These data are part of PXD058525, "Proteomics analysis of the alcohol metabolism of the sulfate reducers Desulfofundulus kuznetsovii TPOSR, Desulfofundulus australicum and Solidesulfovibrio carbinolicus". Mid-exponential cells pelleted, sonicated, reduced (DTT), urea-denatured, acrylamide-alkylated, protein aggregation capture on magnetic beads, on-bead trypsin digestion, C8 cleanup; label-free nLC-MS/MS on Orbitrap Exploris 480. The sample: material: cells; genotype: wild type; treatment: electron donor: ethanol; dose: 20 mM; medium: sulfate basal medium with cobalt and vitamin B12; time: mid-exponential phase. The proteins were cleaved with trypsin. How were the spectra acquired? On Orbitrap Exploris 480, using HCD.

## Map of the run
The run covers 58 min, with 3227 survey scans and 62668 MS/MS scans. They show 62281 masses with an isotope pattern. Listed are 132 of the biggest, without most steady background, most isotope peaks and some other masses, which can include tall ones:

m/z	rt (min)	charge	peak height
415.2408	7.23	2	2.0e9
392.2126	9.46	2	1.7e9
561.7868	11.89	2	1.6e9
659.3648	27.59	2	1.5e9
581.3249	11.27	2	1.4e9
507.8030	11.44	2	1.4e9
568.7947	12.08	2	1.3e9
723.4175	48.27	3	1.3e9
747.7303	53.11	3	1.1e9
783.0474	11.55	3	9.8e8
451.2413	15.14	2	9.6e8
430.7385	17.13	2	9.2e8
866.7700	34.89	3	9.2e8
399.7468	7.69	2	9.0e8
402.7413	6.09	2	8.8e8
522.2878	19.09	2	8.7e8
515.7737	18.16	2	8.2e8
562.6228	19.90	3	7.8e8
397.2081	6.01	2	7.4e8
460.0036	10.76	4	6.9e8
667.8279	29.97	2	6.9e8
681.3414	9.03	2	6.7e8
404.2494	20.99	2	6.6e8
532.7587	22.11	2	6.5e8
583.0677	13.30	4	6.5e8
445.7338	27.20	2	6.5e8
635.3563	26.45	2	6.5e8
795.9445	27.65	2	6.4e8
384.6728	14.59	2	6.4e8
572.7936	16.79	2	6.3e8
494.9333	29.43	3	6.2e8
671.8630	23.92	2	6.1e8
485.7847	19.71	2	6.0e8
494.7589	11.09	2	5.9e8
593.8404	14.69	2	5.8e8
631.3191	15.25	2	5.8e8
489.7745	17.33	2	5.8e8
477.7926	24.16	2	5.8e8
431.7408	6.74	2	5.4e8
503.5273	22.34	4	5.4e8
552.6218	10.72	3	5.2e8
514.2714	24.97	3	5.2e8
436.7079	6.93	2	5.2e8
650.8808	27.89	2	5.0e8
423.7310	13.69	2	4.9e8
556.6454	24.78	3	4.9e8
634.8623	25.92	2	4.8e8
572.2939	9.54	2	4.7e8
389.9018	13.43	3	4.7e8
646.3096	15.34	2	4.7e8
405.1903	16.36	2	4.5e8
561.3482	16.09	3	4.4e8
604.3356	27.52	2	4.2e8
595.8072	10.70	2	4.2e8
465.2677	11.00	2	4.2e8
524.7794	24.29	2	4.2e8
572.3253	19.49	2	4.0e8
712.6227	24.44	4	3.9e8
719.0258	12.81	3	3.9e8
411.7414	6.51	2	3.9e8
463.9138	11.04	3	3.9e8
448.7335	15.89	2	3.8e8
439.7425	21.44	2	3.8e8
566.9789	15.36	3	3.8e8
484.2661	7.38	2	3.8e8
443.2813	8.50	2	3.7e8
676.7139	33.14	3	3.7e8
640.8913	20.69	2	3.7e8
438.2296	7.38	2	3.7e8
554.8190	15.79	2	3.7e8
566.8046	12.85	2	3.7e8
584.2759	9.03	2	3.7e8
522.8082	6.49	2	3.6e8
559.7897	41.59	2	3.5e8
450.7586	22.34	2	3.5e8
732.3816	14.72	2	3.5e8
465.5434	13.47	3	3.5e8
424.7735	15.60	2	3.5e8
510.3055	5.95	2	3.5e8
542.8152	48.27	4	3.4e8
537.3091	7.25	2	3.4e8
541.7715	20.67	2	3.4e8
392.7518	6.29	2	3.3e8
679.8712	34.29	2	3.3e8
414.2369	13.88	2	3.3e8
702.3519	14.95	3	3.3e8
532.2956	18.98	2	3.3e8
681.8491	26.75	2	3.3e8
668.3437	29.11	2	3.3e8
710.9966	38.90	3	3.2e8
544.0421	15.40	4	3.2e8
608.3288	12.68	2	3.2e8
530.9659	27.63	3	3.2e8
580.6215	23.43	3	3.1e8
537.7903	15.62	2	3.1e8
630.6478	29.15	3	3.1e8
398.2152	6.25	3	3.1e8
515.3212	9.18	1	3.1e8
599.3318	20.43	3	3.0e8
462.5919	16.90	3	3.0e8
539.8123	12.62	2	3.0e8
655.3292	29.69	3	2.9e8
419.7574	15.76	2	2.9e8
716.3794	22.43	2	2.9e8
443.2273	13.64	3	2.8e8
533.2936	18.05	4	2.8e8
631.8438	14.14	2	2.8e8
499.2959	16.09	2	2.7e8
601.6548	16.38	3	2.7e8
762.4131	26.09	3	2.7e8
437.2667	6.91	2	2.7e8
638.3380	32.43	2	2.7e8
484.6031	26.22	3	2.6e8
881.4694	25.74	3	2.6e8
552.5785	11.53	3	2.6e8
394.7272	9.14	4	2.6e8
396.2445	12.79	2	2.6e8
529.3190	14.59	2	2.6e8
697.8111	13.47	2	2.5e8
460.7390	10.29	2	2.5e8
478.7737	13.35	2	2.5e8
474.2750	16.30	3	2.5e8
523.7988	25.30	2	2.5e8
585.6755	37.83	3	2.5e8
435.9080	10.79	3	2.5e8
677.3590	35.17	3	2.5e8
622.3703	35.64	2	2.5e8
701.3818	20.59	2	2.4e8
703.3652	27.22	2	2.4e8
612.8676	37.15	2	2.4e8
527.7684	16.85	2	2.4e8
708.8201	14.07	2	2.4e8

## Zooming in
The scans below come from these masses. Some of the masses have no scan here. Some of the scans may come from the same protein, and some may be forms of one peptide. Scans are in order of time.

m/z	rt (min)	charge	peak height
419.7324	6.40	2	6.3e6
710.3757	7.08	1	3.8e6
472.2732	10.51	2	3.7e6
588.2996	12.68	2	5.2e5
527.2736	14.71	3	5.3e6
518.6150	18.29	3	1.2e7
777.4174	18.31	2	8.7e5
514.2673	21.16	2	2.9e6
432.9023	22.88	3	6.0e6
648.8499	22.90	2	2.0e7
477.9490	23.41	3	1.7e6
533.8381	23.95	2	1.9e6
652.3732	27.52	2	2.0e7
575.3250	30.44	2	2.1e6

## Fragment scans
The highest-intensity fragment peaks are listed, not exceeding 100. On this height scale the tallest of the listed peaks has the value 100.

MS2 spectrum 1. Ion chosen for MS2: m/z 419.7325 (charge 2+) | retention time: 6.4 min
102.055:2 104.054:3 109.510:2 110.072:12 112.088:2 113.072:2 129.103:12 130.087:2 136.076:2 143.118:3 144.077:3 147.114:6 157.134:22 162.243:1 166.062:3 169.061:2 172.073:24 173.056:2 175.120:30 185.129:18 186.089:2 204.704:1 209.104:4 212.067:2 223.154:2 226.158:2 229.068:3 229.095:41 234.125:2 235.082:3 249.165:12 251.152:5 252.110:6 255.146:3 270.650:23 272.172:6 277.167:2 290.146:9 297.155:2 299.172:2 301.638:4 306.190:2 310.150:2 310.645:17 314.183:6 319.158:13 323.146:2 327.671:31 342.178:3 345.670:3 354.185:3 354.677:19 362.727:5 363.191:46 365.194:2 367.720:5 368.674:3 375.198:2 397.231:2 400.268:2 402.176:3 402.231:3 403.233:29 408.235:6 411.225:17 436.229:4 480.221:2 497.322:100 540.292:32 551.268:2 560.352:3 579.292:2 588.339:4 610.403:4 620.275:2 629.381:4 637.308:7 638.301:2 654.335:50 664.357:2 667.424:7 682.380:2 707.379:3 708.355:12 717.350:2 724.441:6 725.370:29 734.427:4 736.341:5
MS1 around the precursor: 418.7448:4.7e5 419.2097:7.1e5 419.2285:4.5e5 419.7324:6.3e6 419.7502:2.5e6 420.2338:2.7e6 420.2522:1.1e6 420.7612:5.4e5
Fragment matches: y1+ (175.120), y2+ (290.146), y3+ (403.233), y4+ (540.292), y4++ (270.650), y5+ (654.335), y5++ (327.671), y6+ (725.370), y6++ (363.191), b2+ (185.129), b3+ (299.172), b4+ (436.229), y5-NH3+ (637.308), y5-NH3++ (319.158), y6-NH3+ (708.355), y6-H2O++ (354.185), y6-NH3++ (354.677), a2+ (157.134), a4+ (408.235), parent-NH3++ (411.225), int(AN) (186.089), int(HL) (251.152), int(NH) (252.110), int(ANH) (323.146), int(NHL) (365.194), int(NHLD) (480.221), imm. H (110.072), imm. R-NH3 (112.088)
Shortlist:
1. LANHLDR [near certain]
From: Glycosyltransferase (C3Y92_20040, A0A4V0YRF1, Solidesulfovibrio carbinolicus)
Likely also present: NGGIPKPR, charge 2, m/z 419.75; its peaks: b2+ (172.073), b3+ (229.095), y2+ (272.172), b4+ (342.178), y3+ (400.268), y4+ (497.322), y5+ (610.403), y6+ (667.424)

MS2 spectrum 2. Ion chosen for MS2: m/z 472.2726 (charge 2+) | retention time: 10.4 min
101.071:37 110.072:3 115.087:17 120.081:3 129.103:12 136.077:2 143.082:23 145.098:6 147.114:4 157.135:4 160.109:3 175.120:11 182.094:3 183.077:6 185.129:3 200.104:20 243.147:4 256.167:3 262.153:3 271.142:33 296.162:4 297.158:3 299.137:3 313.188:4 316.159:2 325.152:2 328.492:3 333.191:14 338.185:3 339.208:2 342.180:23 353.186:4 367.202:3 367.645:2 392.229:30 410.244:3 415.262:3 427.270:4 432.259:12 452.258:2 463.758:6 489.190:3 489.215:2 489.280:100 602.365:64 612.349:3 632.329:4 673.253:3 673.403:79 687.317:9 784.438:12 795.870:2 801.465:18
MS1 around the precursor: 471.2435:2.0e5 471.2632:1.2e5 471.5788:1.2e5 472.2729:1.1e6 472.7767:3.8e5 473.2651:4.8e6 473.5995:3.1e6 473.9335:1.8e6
Fragment matches: y1+ (175.120), y2+ (262.153), y3+ (333.191), y4+ (432.259), y5+ (489.280), y6+ (602.365), y7+ (673.403), y8+ (801.465), b2+ (143.082), b3+ (271.142), b4+ (342.180), y8-NH3+ (784.438), y8-H2O++ (392.229), b4-NH3+ (325.152), a2+ (115.087), a3+ (243.147), parent-NH3++ (463.758), int(AL-CO) (157.135), int(AL) (185.129), int(AQ) (200.104), int(QAL) (313.188), imm. Q (101.071)
Shortlist:
1. AAQALGVASR [near certain]
From: Glycosyltransferase (C3Y92_20040, A0A4V0YRF1, Solidesulfovibrio carbinolicus)

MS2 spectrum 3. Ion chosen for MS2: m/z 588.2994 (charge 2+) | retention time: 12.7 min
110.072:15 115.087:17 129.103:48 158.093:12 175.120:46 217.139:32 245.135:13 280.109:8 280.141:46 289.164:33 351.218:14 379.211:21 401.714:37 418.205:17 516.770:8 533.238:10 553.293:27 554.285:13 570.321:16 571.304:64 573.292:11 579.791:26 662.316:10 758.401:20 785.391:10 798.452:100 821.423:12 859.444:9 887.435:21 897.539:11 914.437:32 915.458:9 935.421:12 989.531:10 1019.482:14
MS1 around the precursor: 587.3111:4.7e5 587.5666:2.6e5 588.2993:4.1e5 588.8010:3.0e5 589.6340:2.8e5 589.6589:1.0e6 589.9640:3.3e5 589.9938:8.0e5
Fragment matches: y1+ (175.120), y2+ (289.164), y3+ (418.205), y4+ (533.238), y6++ (401.714), b2+ (245.135), b6+ (758.401), b7+ (887.435), y1-NH3+ (158.093), y6-NH3+ (785.391), y7-NH3+ (914.437), a2+ (217.139), a7+ (859.444), parent-NH3++ (579.791)
Shortlist:
1. MIELRDENR [near certain]
From: Two-component system response regulator (C3Y92_17545, A0A4P6I4M4, Solidesulfovibrio carbinolicus)

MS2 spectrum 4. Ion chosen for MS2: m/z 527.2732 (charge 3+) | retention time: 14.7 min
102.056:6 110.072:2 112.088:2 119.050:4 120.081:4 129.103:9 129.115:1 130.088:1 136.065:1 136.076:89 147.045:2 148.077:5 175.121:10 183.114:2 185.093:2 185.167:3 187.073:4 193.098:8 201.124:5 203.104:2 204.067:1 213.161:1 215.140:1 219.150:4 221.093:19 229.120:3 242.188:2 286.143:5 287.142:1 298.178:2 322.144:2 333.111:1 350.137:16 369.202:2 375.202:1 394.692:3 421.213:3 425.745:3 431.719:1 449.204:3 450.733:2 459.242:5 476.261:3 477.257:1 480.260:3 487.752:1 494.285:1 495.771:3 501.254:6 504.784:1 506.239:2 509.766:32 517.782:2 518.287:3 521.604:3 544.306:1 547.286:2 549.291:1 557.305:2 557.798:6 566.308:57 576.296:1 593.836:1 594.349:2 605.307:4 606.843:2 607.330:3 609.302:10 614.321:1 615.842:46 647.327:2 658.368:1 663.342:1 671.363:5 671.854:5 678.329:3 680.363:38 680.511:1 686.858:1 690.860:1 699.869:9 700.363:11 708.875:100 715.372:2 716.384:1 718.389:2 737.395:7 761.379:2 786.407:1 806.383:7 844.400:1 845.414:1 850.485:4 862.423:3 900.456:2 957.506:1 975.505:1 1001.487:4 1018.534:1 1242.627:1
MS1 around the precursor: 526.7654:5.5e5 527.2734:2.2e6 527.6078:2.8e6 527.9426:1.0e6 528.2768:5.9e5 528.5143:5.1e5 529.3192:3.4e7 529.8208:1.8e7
Fragment matches: y1+ (175.121), y3+ (494.285), y7++ (459.242), y8++ (509.766), y9++ (566.308), y10++ (615.842), y11++ (680.363), y12++ (708.875), b2+ (221.093), b3+ (350.137), b4+ (449.204), b6+ (663.342), y3-NH3+ (477.257), y4-NH3+ (614.321), y5-NH3+ (715.372), y6-NH3+ (786.407), y7-NH3+ (900.456), y8-NH3++ (501.254), y9-H2O++ (557.305), y9-NH3++ (557.798), y10-H2O++ (606.843), y10-NH3++ (607.330), y11-H2O++ (671.363), y11-NH3++ (671.854), y12-H2O++ (699.869), y12-NH3++ (700.363), a2+ (193.098), a3+ (322.144), a4+ (421.213), int(VI-CO) (185.167), int(GE) (187.073), int(EV-CO) (201.124), int(VI) (213.161), int(IT) (215.140), int(EV) (229.120), int(GEV) (286.143), imm. E (102.056), imm. H (110.072), imm. R-NH3 (112.088), imm. R (129.115), imm. Y (136.076)
Shortlist:
1. YGEVITNATHYRR [near certain]
From: Glycosyltransferase (C3Y92_20040, A0A4V0YRF1, Solidesulfovibrio carbinolicus)
Likely also present: FVQMATEAR, charge 2, m/z 526.77; its peaks: b3+ (375.202), y5+ (547.286), b6+ (678.329), y7+ (806.383)

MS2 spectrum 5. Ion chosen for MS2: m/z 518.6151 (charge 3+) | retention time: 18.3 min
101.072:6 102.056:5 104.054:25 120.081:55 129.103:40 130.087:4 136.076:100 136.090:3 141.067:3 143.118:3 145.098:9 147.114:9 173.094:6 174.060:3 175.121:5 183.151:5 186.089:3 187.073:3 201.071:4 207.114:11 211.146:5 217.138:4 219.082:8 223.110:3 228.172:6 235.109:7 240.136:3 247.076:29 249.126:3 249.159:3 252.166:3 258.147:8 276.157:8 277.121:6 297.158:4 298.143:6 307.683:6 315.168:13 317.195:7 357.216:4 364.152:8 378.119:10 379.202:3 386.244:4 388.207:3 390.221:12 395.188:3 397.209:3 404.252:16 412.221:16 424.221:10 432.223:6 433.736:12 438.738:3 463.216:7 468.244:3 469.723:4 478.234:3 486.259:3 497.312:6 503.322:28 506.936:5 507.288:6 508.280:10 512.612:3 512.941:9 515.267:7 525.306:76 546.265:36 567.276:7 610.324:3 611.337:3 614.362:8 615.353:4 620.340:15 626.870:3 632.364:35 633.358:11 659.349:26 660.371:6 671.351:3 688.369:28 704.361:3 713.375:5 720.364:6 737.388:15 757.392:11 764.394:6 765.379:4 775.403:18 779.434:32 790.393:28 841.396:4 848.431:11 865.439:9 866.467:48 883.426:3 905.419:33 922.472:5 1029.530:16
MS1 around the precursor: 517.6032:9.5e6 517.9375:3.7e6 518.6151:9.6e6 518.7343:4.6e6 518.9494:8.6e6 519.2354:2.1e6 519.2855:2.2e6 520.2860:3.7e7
Fragment matches: y1+ (147.114), y2+ (276.157), y3+ (404.252), y4+ (503.322), y4++ (252.166), y5+ (632.364), y6+ (779.434), y6++ (390.221), y7+ (866.467), y7++ (433.736), y8+ (1029.530), y8++ (515.267), y10++ (620.340), y12++ (713.375), b3+ (315.168), b4+ (412.221), b5+ (525.306), b6+ (688.369), b7+ (775.403), b7++ (388.207), b8+ (922.472), b12++ (704.361), y1-H2O+ (129.103), y1-NH3+ (130.087), y2-H2O+ (258.147), y3-H2O+ (386.244), y5-H2O++ (307.683), y10-H2O++ (611.337), b3-H2O+ (297.158), b3-NH3+ (298.143), b5-NH3+ (508.280), b7-H2O+ (757.392), b7-H2O++ (379.202), a5+ (497.312), a6+ (660.371), parent-H2O+++ (512.612), parent-NH3+++ (512.941), int(PL-CO) (183.151), int(GE) (187.073), int(SF-CO) (207.114), int(PL) (211.146), int(VK) (228.172), int(SF) (235.109), int(FE-CO) (249.126), int(FE) (277.121), int(EVK) (357.216), int(SFE) (364.152), int(GEPL) (397.209), int(EVKE) (486.259), imm. E (102.056), imm. F (120.081), imm. Y (136.076)
Shortlist:
1. KGEPLYSFEVKEK [near certain]
From: Membrane fusion protein biotin-lipoyl like domain-containing protein (C3Y92_05345, A0A4P6HI28, Solidesulfovibrio carbinolicus)
Likely also present: MDMLNDAAR, charge 2, m/z 518.73; its peaks: y1+ (175.121), b2+ (247.076), y3+ (317.195), b3+ (378.119), y4+ (432.223), y5+ (546.265), y6+ (659.349), y7+ (790.393), y8+ (905.419)

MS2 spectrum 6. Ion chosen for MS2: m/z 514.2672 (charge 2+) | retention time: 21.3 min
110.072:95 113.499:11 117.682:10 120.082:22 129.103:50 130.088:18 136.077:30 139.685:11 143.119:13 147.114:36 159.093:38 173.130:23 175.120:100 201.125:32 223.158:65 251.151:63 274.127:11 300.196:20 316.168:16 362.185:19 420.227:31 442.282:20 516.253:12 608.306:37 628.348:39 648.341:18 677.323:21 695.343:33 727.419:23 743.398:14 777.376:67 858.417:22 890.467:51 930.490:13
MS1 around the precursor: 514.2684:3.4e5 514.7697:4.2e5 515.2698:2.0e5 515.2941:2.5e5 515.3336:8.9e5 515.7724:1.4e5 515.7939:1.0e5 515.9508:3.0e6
Fragment matches: y1+ (147.114), y3+ (420.227), y5+ (648.341), y6+ (777.376), y7+ (890.467), b2+ (251.151), b5+ (608.306), b6+ (695.343), y1-H2O+ (129.103), y1-NH3+ (130.088), y2-NH3+ (316.168), b3-H2O+ (362.185), b6-H2O+ (677.323), a2+ (223.158), imm. H (110.072), imm. W (159.093)
Shortlist:
1. HLELDSWK [near certain]
From: Glycosyltransferase (C3Y92_20040, A0A4V0YRF1, Solidesulfovibrio carbinolicus)

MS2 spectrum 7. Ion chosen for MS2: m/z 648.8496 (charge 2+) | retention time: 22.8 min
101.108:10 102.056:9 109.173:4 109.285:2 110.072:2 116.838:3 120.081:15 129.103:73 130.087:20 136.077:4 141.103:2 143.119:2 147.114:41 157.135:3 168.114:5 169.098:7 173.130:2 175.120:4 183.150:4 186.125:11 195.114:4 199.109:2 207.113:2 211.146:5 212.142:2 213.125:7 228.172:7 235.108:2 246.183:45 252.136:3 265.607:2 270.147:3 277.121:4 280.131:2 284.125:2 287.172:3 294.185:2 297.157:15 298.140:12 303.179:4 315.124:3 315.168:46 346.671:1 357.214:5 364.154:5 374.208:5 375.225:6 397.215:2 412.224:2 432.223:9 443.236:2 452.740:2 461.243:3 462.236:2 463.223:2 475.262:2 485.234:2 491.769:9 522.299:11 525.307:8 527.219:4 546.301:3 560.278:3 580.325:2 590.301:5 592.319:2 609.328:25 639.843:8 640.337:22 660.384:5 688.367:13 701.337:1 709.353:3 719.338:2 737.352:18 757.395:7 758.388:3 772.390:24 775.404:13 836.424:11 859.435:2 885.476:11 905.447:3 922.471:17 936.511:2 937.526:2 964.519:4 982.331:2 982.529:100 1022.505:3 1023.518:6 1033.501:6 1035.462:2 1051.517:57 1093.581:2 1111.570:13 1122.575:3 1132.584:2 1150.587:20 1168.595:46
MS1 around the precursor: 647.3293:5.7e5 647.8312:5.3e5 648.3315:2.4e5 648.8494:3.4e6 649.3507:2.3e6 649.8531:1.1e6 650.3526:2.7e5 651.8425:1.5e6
Relative to scan 5, this peptide measures about 257.14 Da lighter. Shared peaks include scan 5's b3+, b4+, b5+, b6+, b7+, b8+ and y1+. Shifted by that mass: scan 5's y4+ to 246.183 (y2+ here), y5+ to 375.225 (y3+ here), y6+ to 522.299 (y4+ here), y7+ to 609.328 (y5+ here), y8+ to 772.390 (y6+ here).
Fragment matches: y1+ (147.114), y2+ (246.183), y3+ (375.225), y4+ (522.299), y5+ (609.328), y6+ (772.390), y7+ (885.476), y8+ (982.529), y8++ (491.769), y9+ (1111.570), y10+ (1168.595), b2+ (186.125), b3+ (315.168), b4+ (412.224), b5+ (525.307), b6+ (688.367), b7+ (775.404), b8+ (922.471), b9+ (1051.517), b10+ (1150.587), y1-H2O+ (129.103), y1-NH3+ (130.087), y2-H2O+ (228.172), y3-H2O+ (357.214), y8-H2O+ (964.519), b2-H2O+ (168.114), b2-NH3+ (169.098), b3-H2O+ (297.157), b3-NH3+ (298.140), b7-H2O+ (757.395), b8-NH3+ (905.447), b9-H2O+ (1033.501), b10-H2O+ (1132.584), a1+ (101.108), a3+ (287.172), a9+ (1023.518), parent-H2O++ (639.843), parent-NH3++ (640.337), int(PL-CO) (183.150), int(SF-CO) (207.113), int(PL) (211.146), int(SF) (235.108), int(FE) (277.121), int(GEP) (284.125), int(SFE) (364.154), int(PLY) (374.208), int(PLYS) (461.243), int(SFEV) (463.223), int(YSFE) (527.219), int(PLYSFE) (737.352), imm. E (102.056), imm. F (120.081), imm. Y (136.077)
Shortlist:
1. KGEPLYSFEVK [near certain]
From: Membrane fusion protein biotin-lipoyl like domain-containing protein (C3Y92_05345, A0A4P6HI28, Solidesulfovibrio carbinolicus)

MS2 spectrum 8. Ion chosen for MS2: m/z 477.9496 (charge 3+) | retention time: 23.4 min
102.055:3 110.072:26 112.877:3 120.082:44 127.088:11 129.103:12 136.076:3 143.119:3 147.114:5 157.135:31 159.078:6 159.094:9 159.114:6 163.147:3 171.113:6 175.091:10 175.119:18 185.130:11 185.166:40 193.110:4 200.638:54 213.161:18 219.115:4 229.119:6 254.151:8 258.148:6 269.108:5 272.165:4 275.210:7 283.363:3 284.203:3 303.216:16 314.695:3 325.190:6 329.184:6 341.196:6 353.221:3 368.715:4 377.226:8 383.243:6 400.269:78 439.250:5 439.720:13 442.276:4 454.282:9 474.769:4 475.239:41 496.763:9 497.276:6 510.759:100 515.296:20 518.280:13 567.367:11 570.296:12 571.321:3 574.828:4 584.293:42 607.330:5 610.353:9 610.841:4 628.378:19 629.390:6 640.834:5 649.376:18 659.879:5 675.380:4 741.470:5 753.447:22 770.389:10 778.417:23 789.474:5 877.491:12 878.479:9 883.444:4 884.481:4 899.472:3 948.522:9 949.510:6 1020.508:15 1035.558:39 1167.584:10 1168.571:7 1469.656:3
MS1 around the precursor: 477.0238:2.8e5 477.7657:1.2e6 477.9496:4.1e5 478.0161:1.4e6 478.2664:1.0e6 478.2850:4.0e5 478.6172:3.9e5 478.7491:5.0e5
Fragment matches: y1+ (147.114), y2+ (275.210), y6+ (649.376), y6++ (325.190), y7+ (778.417), y8+ (877.491), y8++ (439.250), y9+ (948.522), y9++ (474.769), y10+ (1035.558), y10++ (518.280), y11++ (574.828), y12++ (610.353), y13++ (659.879), b2+ (213.161), b3+ (284.203), y1-H2O+ (129.103), a2+ (185.166), imm. E (102.055)
Shortlist:
1. IVAISAVESGMVKK [near certain]
From: Membrane fusion protein biotin-lipoyl like domain-containing protein (C3Y92_05345, A0A4P6HI28, Solidesulfovibrio carbinolicus)
Likely also present: HMDRLPQAAFIIDPKR, charge 4, m/z 477.77; its peaks: y1+ (175.119), b2+ (269.108), y2+ (303.216), y3+ (400.269), y4+ (515.296), y5+ (628.378), y6+ (741.470), b9+ (1020.508), b10+ (1167.584)

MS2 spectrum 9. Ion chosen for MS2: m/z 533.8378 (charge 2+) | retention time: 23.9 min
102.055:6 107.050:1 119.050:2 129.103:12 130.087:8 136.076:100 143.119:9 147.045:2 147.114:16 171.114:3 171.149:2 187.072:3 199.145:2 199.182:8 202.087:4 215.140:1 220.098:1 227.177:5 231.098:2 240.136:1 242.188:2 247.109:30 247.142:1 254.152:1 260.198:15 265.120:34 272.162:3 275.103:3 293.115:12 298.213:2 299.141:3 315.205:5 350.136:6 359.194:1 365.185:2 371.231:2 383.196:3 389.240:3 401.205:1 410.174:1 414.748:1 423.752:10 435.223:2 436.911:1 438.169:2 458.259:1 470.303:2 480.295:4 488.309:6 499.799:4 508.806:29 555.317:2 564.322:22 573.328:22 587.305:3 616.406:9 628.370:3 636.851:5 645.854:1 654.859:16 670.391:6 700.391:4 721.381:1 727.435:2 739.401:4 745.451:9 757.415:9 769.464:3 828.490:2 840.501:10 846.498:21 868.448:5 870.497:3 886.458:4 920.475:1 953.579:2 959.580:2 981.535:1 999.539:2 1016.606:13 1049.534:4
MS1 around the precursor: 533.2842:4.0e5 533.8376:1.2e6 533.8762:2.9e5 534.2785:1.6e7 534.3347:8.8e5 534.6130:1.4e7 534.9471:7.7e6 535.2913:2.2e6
Fragment matches: y1+ (147.114), y3+ (315.205), y7+ (670.391), y8+ (769.464), y9+ (840.501), y10+ (953.579), b2+ (227.177), b3+ (298.213), y1-H2O+ (129.103), y1-NH3+ (130.087), a2+ (199.182)
Shortlist:
1. LLAVGNLAPAK [very likely]
From: Glycosyltransferase (C3Y92_20040, A0A4V0YRF1, Solidesulfovibrio carbinolicus)
Likely also present: EYYEGLTEKVEIK, charge 3, m/z 534.27; its peaks: y2+ (260.198), b2+ (293.115), y3+ (389.240), y4+ (488.309), y5+ (616.406), y6+ (745.451), y7+ (846.498), y8+ (959.580), y9+ (1016.606)

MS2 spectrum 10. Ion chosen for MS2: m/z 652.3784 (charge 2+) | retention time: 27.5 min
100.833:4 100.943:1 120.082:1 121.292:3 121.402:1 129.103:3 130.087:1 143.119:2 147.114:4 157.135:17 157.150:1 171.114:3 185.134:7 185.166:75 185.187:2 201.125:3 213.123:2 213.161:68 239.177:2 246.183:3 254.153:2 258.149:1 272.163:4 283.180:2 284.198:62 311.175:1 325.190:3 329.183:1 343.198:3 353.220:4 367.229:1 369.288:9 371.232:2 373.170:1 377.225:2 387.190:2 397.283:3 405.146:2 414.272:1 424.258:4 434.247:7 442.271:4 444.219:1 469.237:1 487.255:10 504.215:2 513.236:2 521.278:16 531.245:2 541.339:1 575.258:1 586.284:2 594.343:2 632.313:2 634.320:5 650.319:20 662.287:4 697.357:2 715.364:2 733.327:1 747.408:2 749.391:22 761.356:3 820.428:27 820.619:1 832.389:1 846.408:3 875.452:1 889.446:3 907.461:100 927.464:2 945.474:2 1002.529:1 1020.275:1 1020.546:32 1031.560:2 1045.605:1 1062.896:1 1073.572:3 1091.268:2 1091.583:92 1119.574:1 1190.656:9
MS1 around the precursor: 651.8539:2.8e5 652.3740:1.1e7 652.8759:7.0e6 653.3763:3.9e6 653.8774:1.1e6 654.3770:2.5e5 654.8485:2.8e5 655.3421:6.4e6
Relative to scan 8, the neutral mass is about 128.08 Da lighter. Shared peaks include scan 8's b2+, b3+ and y1+. Shifted by that mass: that scan's y6+ to 521.278 (y5+ here), y7+ to 650.319 (y6+ here), y8+ to 749.391 (y7+ here), y9+ to 820.428 (y8+ here), y10+ to 907.461 (y9+ here).
Fragment matches: y1+ (147.114), y2+ (246.183), y3+ (377.225), y4+ (434.247), y5+ (521.278), y6+ (650.319), y7+ (749.391), y8+ (820.428), y9+ (907.461), y10+ (1020.546), y11+ (1091.583), y12+ (1190.656), b2+ (213.161), b3+ (284.198), b4+ (397.283), y1-H2O+ (129.103), y1-NH3+ (130.087), y6-H2O+ (632.313), y9-H2O+ (889.446), y10-H2O+ (1002.529), y11-H2O+ (1073.572), a2+ (185.166), a4+ (369.288), int(VA-CO) (143.119), int(VA) (171.114), int(IS) (201.125), int(AISA) (343.198), int(VAIS) (371.232), int(SAVE) (387.190), int(ESGM) (405.146)
Shortlist:
1. IVAISAVESGMVK [very likely]
From: Membrane fusion protein biotin-lipoyl like domain-containing protein (C3Y92_05345, A0A4P6HI28, Solidesulfovibrio carbinolicus)
Likely also present: LASGDILFPGKEG, charge 2, m/z 652.35; its peaks: b3+ (272.163), b4+ (329.183), y5+ (487.255), y6+ (634.320), y7+ (747.408), y11+ (1119.574)

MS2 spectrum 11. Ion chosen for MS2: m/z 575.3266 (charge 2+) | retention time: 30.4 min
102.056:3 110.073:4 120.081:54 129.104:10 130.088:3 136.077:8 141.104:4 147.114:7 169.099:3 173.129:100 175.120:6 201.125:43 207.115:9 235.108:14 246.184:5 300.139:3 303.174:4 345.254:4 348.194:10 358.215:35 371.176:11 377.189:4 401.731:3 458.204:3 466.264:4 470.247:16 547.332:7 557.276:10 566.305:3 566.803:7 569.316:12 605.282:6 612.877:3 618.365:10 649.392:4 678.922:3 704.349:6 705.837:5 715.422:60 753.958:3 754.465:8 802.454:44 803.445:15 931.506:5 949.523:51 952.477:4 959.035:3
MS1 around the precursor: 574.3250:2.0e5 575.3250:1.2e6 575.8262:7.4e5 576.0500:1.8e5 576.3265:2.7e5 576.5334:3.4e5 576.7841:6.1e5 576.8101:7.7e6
Fragment matches: y1+ (147.114), y2+ (246.184), y3+ (345.254), y5+ (547.332), y6+ (618.365), y7+ (715.422), y7++ (358.215), y8+ (802.454), y8++ (401.731), y9+ (949.523), b2+ (201.125), b3+ (348.194), y1-H2O+ (129.104), y1-NH3+ (130.088), y9-H2O+ (931.506), y9-H2O++ (466.264), a2+ (173.129), int(PA-CO) (141.104), int(PA) (169.099), int(FS-CO) (207.115), int(FS) (235.108), int(PAM) (300.139), int(PAMA) (371.176), int(PAMAV) (470.247), int(PAMAVV) (569.316), imm. F (120.081)
Shortlist:
1. SLFSPAMAVVK [near certain]
From: Glycosyltransferase (C3Y92_20040, A0A4V0YRF1, Solidesulfovibrio carbinolicus)

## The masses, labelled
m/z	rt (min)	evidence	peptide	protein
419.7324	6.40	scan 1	LANHLDR	Glycosyltransferase (A0A4V0YRF1)
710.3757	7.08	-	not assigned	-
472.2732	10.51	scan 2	AAQALGVASR	Glycosyltransferase (A0A4V0YRF1)
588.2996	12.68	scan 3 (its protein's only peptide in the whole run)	MIELRDENR	Two-component system response regulator (A0A4P6I4M4) (rests on one peptide)
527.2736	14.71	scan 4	YGEVITNATHYRR	Glycosyltransferase (A0A4V0YRF1)
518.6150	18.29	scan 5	KGEPLYSFEVKEK	Membrane fusion protein biotin-lipoyl like domain-containing protein (A0A4P6HI28)
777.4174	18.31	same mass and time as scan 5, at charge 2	KGEPLYSFEVKEK	Membrane fusion protein biotin-lipoyl like domain-containing protein (A0A4P6HI28)
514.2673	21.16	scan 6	HLELDSWK	Glycosyltransferase (A0A4V0YRF1)
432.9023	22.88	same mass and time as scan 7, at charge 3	KGEPLYSFEVK	Membrane fusion protein biotin-lipoyl like domain-containing protein (A0A4P6HI28)
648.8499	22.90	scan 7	KGEPLYSFEVK	Membrane fusion protein biotin-lipoyl like domain-containing protein (A0A4P6HI28)
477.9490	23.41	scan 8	IVAISAVESGMVKK	Membrane fusion protein biotin-lipoyl like domain-containing protein (A0A4P6HI28)
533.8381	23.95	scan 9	LLAVGNLAPAK	Glycosyltransferase (A0A4V0YRF1)
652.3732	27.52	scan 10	IVAISAVESGMVK	Membrane fusion protein biotin-lipoyl like domain-containing protein (A0A4P6HI28)
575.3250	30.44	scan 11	SLFSPAMAVVK	Glycosyltransferase (A0A4V0YRF1)

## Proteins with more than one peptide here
- Scans 1, 2, 4, 6, 9 and 11: 6 peptides of Glycosyltransferase (C3Y92_20040, A0A4V0YRF1, Solidesulfovibrio carbinolicus). These scans cover residues 23-40, 117-124, 189-199, 234-243 and 350-362 of its 365 residues.
- Scans 5, 7, 8 and 10: 4 peptides of Membrane fusion protein biotin-lipoyl like domain-containing protein (C3Y92_05345, A0A4P6HI28, Solidesulfovibrio carbinolicus). These scans cover residues 56-81 of its 133 residues.